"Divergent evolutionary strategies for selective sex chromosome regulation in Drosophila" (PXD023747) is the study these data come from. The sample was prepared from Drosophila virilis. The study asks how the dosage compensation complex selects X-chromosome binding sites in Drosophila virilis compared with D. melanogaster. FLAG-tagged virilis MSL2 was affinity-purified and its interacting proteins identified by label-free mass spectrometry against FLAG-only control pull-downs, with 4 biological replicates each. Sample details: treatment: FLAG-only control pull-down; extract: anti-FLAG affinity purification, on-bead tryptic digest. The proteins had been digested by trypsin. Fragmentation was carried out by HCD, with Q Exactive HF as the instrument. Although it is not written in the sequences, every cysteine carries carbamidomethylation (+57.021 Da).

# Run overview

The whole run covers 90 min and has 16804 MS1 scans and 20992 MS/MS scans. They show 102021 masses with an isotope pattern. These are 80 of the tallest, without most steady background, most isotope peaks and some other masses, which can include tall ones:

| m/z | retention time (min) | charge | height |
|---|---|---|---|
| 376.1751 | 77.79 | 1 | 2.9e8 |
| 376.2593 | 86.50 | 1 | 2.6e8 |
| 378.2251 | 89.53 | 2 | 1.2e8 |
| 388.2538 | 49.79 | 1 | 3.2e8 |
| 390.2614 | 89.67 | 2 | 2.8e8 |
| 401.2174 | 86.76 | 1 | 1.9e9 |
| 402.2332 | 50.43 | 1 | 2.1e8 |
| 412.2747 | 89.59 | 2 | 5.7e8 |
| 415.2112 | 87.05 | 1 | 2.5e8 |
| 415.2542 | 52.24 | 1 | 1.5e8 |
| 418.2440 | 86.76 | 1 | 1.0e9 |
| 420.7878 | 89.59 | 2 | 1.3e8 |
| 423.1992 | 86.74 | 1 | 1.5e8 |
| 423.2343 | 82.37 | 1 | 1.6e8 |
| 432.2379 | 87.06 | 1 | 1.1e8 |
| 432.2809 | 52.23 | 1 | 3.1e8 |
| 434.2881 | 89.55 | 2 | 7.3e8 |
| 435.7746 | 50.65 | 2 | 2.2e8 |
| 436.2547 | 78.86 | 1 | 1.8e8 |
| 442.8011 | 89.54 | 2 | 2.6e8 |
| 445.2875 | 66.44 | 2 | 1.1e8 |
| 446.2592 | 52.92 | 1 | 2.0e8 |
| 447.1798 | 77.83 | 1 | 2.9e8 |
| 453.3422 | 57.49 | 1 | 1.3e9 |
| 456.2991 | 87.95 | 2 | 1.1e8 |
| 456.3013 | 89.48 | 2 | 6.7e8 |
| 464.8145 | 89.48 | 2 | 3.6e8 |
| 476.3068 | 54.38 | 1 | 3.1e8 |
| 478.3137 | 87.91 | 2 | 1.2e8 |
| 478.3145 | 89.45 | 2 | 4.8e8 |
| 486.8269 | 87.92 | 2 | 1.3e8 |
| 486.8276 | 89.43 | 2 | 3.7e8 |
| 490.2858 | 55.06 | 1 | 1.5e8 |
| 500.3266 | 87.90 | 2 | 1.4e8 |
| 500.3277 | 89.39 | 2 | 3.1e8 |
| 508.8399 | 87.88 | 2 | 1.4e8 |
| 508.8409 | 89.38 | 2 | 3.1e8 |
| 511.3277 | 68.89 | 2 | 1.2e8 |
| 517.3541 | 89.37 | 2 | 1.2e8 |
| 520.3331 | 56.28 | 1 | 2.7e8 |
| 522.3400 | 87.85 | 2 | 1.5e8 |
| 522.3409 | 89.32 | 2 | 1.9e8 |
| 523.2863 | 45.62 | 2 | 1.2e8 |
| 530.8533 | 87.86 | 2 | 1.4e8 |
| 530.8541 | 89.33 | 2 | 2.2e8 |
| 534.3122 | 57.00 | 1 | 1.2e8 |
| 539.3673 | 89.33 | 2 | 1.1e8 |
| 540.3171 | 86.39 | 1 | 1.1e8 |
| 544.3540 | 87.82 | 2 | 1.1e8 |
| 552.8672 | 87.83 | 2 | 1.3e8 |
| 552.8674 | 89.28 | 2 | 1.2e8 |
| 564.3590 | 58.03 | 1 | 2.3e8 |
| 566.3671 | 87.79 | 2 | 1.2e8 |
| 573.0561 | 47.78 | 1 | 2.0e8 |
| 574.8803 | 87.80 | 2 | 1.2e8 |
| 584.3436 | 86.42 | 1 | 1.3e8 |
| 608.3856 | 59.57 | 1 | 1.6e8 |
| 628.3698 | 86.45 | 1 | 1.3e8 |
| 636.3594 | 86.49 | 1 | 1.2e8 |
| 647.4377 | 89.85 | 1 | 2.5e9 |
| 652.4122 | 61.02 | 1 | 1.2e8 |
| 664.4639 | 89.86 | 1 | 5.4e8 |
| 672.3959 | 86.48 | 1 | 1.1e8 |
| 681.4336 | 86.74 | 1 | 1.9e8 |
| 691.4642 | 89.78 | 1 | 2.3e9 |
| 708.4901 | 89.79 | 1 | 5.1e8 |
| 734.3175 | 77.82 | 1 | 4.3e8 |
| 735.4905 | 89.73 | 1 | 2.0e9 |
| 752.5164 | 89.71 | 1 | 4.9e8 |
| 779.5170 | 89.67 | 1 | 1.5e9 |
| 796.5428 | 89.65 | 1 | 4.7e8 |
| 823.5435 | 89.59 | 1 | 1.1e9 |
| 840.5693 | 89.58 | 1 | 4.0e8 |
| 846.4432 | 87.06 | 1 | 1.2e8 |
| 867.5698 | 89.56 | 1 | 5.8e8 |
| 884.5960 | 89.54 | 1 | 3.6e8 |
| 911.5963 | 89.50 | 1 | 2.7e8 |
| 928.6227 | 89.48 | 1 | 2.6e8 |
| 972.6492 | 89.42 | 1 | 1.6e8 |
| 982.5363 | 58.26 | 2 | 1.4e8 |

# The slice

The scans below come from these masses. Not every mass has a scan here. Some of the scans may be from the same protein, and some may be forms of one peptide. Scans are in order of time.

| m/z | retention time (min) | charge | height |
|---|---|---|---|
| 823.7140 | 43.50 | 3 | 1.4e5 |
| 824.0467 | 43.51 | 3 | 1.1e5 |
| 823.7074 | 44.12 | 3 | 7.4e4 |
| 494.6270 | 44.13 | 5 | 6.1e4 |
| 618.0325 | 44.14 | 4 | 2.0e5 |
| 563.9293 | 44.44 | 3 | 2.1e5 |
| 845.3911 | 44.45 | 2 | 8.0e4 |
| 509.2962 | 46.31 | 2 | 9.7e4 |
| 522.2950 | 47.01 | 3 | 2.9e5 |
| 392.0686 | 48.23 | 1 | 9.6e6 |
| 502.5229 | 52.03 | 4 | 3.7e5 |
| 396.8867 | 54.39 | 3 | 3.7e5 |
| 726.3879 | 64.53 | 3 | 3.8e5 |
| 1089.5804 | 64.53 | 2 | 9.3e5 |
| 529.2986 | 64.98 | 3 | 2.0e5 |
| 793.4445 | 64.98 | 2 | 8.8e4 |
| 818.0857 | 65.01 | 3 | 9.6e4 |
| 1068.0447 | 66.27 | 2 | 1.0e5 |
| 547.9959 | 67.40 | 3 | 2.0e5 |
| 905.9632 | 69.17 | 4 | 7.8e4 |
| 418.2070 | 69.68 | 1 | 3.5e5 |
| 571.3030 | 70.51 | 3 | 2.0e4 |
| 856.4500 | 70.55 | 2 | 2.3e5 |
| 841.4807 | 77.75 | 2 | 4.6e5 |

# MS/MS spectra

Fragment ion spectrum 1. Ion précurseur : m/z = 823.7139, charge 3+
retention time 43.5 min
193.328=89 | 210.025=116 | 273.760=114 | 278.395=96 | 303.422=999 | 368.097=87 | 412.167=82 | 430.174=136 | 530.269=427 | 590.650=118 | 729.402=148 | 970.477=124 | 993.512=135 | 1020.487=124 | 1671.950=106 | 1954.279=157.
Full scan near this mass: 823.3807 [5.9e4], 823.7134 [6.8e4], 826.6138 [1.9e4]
Peak labels: 530.269 [y5]; 729.402 [y7]; 430.174 [b3]; 993.512 [y9]; 412.167 [b3-H2O]
Call: EYHPHSSSSSYAAAYTAKPSNGR picked at isotope +1, toss-up, 60%
From: Uncharacterized protein, isoform A (Dvir\GJ19941, B4LMZ0), if the peptide is right

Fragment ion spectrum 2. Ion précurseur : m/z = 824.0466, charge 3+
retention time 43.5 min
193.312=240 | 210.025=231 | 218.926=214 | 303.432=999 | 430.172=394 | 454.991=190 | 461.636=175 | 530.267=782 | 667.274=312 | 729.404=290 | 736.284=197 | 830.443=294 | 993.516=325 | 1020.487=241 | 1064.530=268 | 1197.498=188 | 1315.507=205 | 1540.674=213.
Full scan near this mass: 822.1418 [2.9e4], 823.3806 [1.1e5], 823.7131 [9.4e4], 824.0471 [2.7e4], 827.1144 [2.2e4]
Peak labels: 530.267 [y5]; 430.172 [b3]; 993.516 [y9]; 667.274 [b12^2]; 830.443 [y8]; 729.404 [y7]; 1064.530 [y10]
Call: EYHPHSSSSSYAAAYTAKPSNGR picked at isotope +2, very likely, 90%
From: Uncharacterized protein, isoform A (Dvir\GJ19941, B4LMZ0)

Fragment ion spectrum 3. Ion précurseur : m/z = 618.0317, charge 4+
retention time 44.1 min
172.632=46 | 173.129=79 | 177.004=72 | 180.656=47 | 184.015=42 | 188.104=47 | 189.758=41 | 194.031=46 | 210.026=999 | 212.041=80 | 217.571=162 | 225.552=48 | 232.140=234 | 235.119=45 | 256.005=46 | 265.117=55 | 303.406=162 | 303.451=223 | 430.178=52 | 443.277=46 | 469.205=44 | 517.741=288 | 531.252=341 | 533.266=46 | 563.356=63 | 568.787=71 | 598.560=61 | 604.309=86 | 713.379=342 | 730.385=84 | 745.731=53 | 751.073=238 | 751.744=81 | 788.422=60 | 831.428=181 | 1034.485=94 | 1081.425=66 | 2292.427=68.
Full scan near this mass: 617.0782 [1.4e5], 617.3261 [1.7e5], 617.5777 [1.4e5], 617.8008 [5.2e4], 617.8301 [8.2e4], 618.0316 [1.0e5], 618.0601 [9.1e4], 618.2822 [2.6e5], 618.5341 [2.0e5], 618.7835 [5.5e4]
Peak labels: 531.252 [y5]; 232.140 [y2]; 831.428 [y8]; 604.309 [y12^2]; 730.385 [y7]; 568.787 [y11^2]; 1081.425 [b10-H2O]; 265.117 [a2]; 430.178 [b3]; 533.266 [y10^2]
Call: EYHPHSSSSSYAAAYTAKPSN(deam)GR, very likely, 90%
From: Uncharacterized protein, isoform A (Dvir\GJ19941, B4LMZ0)

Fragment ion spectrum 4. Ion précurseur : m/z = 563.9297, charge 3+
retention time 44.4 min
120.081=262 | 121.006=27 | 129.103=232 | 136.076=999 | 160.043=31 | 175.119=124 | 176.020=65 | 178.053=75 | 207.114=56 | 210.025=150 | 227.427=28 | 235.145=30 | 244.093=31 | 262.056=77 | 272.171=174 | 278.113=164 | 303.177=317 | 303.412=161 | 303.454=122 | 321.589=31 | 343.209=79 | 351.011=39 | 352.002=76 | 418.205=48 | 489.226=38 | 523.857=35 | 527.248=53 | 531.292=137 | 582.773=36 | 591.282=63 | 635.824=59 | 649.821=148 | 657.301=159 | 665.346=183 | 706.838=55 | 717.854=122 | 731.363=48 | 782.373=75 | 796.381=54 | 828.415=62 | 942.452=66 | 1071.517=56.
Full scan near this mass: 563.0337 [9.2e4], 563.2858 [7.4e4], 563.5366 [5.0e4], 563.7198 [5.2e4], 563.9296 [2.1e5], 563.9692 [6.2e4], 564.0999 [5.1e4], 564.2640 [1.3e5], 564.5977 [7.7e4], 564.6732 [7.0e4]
Peak labels: 136.076 [imm Y]; 665.346 [y6]; 272.171 [y2]; 278.113 [b3]; 657.301 [y11^2]; 175.119 [y1]; 343.209 [y3]; 942.452 [y8]; 828.415 [y7]; 706.838 [y12^2]; 527.248 [y9-NH3^2]; 244.093 [internal DQ]
Call: GGYVDQQNYGQHAPR, near certain, 99%
From: Male-specific lethal 1 (Dvir\msl-1, B4LSK2)

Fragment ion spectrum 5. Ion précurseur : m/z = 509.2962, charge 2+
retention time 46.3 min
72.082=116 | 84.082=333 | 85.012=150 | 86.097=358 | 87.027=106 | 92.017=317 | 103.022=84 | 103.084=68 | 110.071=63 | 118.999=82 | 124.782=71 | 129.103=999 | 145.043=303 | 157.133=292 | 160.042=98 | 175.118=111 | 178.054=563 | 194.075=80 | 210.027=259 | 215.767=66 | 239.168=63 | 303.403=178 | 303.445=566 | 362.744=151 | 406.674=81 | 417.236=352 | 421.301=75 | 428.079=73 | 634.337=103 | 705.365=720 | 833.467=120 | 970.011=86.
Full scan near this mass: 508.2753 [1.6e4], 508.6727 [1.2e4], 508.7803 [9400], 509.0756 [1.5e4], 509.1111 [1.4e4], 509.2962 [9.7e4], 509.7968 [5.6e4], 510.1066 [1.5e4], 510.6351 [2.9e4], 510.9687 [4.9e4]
Peak labels: no ion series assigned
Call: unidentified

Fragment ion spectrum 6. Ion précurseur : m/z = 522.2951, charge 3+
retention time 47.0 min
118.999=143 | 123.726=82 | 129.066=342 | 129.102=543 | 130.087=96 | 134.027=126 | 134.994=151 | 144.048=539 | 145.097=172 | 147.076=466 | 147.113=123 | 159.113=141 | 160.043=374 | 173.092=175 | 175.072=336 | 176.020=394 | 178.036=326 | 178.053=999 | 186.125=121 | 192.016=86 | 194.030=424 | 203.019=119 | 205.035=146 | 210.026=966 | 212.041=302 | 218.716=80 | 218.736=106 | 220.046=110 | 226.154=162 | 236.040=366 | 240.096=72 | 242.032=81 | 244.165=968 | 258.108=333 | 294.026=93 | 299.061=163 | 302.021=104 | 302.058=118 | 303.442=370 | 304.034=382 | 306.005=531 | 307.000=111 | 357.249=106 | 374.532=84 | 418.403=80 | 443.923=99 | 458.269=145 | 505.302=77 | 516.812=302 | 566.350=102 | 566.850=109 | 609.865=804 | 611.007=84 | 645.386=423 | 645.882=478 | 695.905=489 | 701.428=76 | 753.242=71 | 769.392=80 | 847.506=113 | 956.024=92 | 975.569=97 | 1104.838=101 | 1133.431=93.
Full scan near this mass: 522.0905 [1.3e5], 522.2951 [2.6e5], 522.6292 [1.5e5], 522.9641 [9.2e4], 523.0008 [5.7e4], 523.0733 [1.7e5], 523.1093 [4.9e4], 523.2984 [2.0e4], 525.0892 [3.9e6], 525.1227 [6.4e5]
Peak labels: 244.165 [y2]; 609.865 [y11^2]; 129.102 [y1-H2O]; 695.905 [y13^2]; 645.882 [y12^2 isotope]; 147.076 [a2]; 645.386 [y12^2]; 175.072 [b2]; 258.108 [b3-H2O]; 516.812 [y9^2]; 226.154 [y2-H2O]; 147.113 [y1]; 847.506 [y7]; 566.850 [y10^2 isotope]; 357.249 [y3]; 566.350 [y10^2]; 130.087 [y1-NH3]
Call: SSTASVGKFQSKLPK, near certain, 99%
From: Ribosome biogenesis regulatory protein (Dvir\GJ12069, B4LH49)

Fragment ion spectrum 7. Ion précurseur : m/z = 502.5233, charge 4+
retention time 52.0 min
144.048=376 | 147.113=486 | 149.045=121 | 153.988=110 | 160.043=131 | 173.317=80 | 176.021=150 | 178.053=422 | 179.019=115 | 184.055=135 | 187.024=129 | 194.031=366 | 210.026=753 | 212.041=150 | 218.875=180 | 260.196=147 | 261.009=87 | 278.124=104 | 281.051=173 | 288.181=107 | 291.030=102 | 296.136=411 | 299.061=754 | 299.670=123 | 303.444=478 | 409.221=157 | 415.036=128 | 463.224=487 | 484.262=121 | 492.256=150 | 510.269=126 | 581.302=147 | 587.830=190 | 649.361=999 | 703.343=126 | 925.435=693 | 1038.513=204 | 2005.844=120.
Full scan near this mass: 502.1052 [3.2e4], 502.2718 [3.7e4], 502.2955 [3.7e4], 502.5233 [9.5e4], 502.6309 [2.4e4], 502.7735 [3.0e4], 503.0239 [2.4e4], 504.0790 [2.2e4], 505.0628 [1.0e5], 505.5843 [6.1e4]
Peak labels: 649.361 [y11^2]; 147.113 [y1]; 296.136 [b3]; 409.221 [b4]; 492.256 [b5-H2O]; 581.302 [b6]; 260.196 [y2]; 703.343 [b13^2]; 510.269 [b5]; 278.124 [b3-H2O]
Call: ASHITAQPEREANLDLIK picked at isotope +1, very likely, 90%
From: Ribosome biogenesis regulatory protein (Dvir\GJ12069, B4LH49)

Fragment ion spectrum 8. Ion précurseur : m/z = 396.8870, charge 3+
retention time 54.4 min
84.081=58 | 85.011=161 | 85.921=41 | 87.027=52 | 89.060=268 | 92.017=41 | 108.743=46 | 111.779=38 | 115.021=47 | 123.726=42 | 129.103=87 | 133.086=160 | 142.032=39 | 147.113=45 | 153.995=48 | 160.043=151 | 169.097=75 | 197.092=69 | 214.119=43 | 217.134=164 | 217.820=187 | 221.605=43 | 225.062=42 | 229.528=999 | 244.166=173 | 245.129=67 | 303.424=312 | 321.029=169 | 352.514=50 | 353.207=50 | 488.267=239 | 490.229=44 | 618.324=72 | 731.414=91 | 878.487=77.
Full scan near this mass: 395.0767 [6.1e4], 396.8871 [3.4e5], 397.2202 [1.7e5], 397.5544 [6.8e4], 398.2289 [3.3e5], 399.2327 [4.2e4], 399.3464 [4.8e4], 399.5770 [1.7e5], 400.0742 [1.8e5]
Peak labels: 488.267 [y8^2]; 244.166 [y2]; 731.414 [y6]; 129.103 [y1-H2O]; 878.487 [y7]; 618.324 [y5]; 197.092 [b2-NH3]; 84.081 [imm K-NH3]; 147.113 [y1]; 490.229 [y4]; 214.119 [b2]
Call: VNPFLKDMPK, near certain, 99%
From: Uncharacterized protein, isoform C (Dvir\GJ19868, B4LP34)

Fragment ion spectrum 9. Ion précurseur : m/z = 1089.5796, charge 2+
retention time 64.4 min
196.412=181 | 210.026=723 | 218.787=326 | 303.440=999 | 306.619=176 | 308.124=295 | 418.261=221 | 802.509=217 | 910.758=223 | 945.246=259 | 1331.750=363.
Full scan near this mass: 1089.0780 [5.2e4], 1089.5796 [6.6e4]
Peak labels: 1331.750 [y13]; 308.124 [b3]; 418.261 [y4]; 802.509 [y8]
Call: SGYLGPEAASSNQLLTAVTVAK picked at isotope +1, toss-up, 60%
From: Ribosome biogenesis regulatory protein (Dvir\GJ12069, B4LH49), if the peptide is right

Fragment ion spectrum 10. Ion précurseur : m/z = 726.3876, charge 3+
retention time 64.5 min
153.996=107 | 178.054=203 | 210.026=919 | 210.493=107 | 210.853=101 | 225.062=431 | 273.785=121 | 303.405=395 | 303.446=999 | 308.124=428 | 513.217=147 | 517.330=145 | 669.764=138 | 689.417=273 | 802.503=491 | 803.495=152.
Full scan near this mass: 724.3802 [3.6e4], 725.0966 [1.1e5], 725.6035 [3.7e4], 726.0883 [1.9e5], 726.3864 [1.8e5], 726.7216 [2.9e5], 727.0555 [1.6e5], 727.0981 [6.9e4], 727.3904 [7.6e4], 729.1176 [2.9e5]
Peak labels: 802.503 [y8]; 308.124 [b3]; 689.417 [y7]; 517.330 [y5]
Call: SGYLGPEAASSNQLLTAVTVAK, toss-up, 60%
From: Ribosome biogenesis regulatory protein (Dvir\GJ12069, B4LH49), if the peptide is right

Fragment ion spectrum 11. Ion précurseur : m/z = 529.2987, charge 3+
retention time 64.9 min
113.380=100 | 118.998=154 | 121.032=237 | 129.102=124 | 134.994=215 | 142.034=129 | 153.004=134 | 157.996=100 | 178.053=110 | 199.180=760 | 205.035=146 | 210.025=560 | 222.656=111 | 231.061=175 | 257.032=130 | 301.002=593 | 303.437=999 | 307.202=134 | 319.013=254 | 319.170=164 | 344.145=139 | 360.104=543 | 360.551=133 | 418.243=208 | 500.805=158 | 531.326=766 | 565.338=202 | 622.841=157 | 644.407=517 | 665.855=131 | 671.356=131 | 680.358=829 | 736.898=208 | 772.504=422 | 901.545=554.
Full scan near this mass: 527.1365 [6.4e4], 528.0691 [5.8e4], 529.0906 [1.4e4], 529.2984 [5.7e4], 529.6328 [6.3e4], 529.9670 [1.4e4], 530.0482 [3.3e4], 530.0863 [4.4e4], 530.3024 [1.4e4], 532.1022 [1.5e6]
Peak labels: 680.358 [y12^2]; 531.326 [y5]; 199.180 [a2]; 901.545 [y8]; 360.104 [internal DDE]; 644.407 [y6]; 772.504 [y7]; 736.898 [y13^2]; 418.243 [y4]; 565.338 [y10^2]; 231.061 [internal DD]; 319.170 [y3]; 500.805 [y9^2]; 622.841 [y11^2]; 344.145 [internal LDD]; 671.356 [y12-H2O^2]
Call: LLDDEVEKILVSGR, near certain, 99%
From: Uncharacterized protein, isoform A (Dvir\GJ19941, B4LMZ0)

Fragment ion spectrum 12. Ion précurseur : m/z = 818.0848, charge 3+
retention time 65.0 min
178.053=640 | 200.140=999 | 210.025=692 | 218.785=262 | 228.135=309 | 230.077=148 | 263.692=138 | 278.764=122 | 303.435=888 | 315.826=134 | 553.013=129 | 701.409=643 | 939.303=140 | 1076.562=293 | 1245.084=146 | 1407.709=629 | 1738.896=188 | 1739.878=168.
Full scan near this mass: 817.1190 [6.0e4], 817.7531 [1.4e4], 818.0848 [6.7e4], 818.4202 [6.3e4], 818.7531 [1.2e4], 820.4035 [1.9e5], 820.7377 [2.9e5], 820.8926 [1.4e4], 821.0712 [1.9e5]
Peak labels: 200.140 [a2]; 701.409 [y6]; 1407.709 [y12]; 228.135 [b2]; 1076.562 [y9]; 1738.896 [y15]
Call: NILSPSTPYAPYAPYDPLRMGK picked at isotope +1, toss-up, 60%
From: Uncharacterized protein, isoform C (Dvir\GJ19868, B4LP34), if the peptide is right

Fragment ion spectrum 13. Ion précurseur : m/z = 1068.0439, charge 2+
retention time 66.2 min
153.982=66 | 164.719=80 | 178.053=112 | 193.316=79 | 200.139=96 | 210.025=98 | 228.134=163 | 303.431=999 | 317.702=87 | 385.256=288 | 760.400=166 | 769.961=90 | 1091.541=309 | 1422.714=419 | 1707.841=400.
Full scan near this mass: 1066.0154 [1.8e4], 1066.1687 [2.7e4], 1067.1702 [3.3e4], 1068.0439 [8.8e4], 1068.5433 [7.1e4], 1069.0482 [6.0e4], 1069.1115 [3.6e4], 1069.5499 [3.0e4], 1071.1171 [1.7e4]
Peak labels: 1422.714 [y12]; 1707.841 [y15]; 1091.541 [y9]; 385.256 [y3]; 760.400 [y6]; 228.134 [b2]; 200.139 [a2]
Call: NILSPSTPYAPYAPYDPLR, very likely, 90%
From: Uncharacterized protein, isoform C (Dvir\GJ19868, B4LP34)

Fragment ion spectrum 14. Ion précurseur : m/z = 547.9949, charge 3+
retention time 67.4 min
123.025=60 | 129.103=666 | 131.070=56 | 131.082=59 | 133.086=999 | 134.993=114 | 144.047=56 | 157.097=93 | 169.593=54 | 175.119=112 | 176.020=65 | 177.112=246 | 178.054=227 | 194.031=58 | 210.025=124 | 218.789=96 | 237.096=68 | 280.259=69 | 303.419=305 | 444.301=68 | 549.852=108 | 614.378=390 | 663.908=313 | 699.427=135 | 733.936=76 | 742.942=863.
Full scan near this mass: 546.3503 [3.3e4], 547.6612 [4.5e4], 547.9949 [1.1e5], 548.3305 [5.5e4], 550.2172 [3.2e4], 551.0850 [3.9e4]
Peak labels: 742.942 [y13^2]; 129.103 [a2]; 614.378 [y10^2]; 663.908 [y11^2]; 699.427 [y12^2]; 175.119 [y1]; 549.852 [y9^2]; 157.097 [b2]; 733.936 [b14^2]; 444.301 [y3]
Call: GVSAVESILILDRLR picked at isotope +1, near certain, 99%
From: Uncharacterized protein, isoform C (Dvir\GJ19868, B4LP34)

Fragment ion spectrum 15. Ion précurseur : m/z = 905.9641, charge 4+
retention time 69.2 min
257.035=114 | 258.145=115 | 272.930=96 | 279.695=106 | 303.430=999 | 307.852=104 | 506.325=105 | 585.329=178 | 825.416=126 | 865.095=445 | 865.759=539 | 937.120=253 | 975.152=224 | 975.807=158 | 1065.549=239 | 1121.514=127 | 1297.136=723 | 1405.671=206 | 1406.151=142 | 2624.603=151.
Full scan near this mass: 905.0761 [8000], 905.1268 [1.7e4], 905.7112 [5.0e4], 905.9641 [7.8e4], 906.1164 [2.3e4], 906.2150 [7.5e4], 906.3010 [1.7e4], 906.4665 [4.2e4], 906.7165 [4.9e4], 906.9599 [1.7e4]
Peak labels: 1297.136 [y22^2]; 865.095 [y22^3]; 937.120 [y24^3]; 1065.549 [y9]; 585.329 [b6]; 258.145 [internal GSL]
Call: IDVGSLLITDPNDFDDRQLANNKEEYLAALTR picked at isotope +1, toss-up, 60%
From: Ribosome biogenesis regulatory protein (Dvir\GJ12069, B4LH49), if the peptide is right

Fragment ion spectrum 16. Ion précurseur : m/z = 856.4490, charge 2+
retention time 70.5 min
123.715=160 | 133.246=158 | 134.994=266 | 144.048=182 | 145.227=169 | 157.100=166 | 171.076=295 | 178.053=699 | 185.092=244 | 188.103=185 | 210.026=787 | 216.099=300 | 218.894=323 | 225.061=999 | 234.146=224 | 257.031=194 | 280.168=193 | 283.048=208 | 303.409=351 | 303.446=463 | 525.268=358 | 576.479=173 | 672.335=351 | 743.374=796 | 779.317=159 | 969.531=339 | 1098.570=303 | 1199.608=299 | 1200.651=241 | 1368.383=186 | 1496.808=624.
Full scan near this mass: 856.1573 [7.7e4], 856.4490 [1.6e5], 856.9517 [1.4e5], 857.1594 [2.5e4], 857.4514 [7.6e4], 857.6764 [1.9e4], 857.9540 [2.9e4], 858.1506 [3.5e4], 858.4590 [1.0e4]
Peak labels: 743.374 [y6]; 1496.808 [y13]; 525.268 [y4]; 672.335 [y5]; 969.531 [b9]; 1098.570 [y9]; 216.099 [b2]; 234.146 [y2]; 188.103 [a2]
Call: NTPSLTEILAFYQSK, near certain, 99%
From: Uncharacterized protein, isoform D (Dvir\GJ11920, B4LC04)

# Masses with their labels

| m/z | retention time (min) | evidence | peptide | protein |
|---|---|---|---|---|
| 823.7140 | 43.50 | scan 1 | EYHPHSSSSSYAAAYTAKPSNGR picked at isotope +1 (uncertain) | Uncharacterized protein, isoform A (B4LMZ0), if the peptide is right |
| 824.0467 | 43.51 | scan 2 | EYHPHSSSSSYAAAYTAKPSNGR picked at isotope +2 | Uncharacterized protein, isoform A (B4LMZ0) |
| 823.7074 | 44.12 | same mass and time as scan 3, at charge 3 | EYHPHSSSSSYAAAYTAKPSN(deam)GR | Uncharacterized protein, isoform A (B4LMZ0) |
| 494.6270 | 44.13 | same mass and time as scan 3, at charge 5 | EYHPHSSSSSYAAAYTAKPSN(deam)GR | Uncharacterized protein, isoform A (B4LMZ0) |
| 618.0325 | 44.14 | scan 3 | EYHPHSSSSSYAAAYTAKPSN(deam)GR | Uncharacterized protein, isoform A (B4LMZ0) |
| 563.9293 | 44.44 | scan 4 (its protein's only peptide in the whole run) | GGYVDQQNYGQHAPR | Dvir\msl-1 (rests on one peptide) |
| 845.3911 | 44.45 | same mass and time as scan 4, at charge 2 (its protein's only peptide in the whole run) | GGYVDQQNYGQHAPR | Dvir\msl-1 (rests on one peptide) |
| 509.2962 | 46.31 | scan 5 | not assigned | - |
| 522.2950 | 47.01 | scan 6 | SSTASVGKFQSKLPK | Ribosome biogenesis regulatory protein (B4LH49) |
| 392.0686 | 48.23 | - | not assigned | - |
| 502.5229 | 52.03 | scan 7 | ASHITAQPEREANLDLIK picked at isotope +1 | Ribosome biogenesis regulatory protein (B4LH49) |
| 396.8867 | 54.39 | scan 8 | VNPFLKDMPK | Uncharacterized protein, isoform C (B4LP34) |
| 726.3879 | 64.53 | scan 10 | SGYLGPEAASSNQLLTAVTVAK (uncertain) | Ribosome biogenesis regulatory protein (B4LH49), if the peptide is right |
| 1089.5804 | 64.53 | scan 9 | SGYLGPEAASSNQLLTAVTVAK picked at isotope +1 (uncertain) | Ribosome biogenesis regulatory protein (B4LH49), if the peptide is right |
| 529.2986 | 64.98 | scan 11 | LLDDEVEKILVSGR | Uncharacterized protein, isoform A (B4LMZ0) |
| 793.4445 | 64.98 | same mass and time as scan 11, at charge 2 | LLDDEVEKILVSGR | Uncharacterized protein, isoform A (B4LMZ0) |
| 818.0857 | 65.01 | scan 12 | NILSPSTPYAPYAPYDPLRMGK picked at isotope +1 (uncertain) | Uncharacterized protein, isoform C (B4LP34), if the peptide is right |
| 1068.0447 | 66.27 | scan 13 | NILSPSTPYAPYAPYDPLR | Uncharacterized protein, isoform C (B4LP34) |
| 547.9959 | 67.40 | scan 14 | GVSAVESILILDRLR picked at isotope +1 | Uncharacterized protein, isoform C (B4LP34) |
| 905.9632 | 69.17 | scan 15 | IDVGSLLITDPNDFDDRQLANNKEEYLAALTR picked at isotope +1 (uncertain) | Ribosome biogenesis regulatory protein (B4LH49), if the peptide is right |
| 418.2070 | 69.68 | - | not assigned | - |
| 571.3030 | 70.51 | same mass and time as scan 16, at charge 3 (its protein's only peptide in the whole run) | NTPSLTEILAFYQSK | Uncharacterized protein, isoform D (B4LC04) (rests on one peptide) |
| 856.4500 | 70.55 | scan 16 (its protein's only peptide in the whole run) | NTPSLTEILAFYQSK | Uncharacterized protein, isoform D (B4LC04) (rests on one peptide) |
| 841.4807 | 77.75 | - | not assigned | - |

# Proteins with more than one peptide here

- Scans 2, 3 and 11: 2 peptides of Uncharacterized protein, isoform A (Dvir\GJ19941, B4LMZ0). These scans cover residues 85-98 and 337-359 of its 400 residues. Scan 1 may belong here too.
- Scans 6 and 7: 2 peptides of Ribosome biogenesis regulatory protein (Dvir\GJ12069, B4LH49). These scans cover residues 223-237 and 257-274 of its 347 residues. Scans 9, 10 and 15 may belong here too.
- Scans 8, 13 and 14: 3 peptides of Uncharacterized protein, isoform C (Dvir\GJ19868, B4LP34). These scans cover residues 621-639, 1339-1353 and 1617-1626 of its 1936 residues. Scan 12 may belong here too.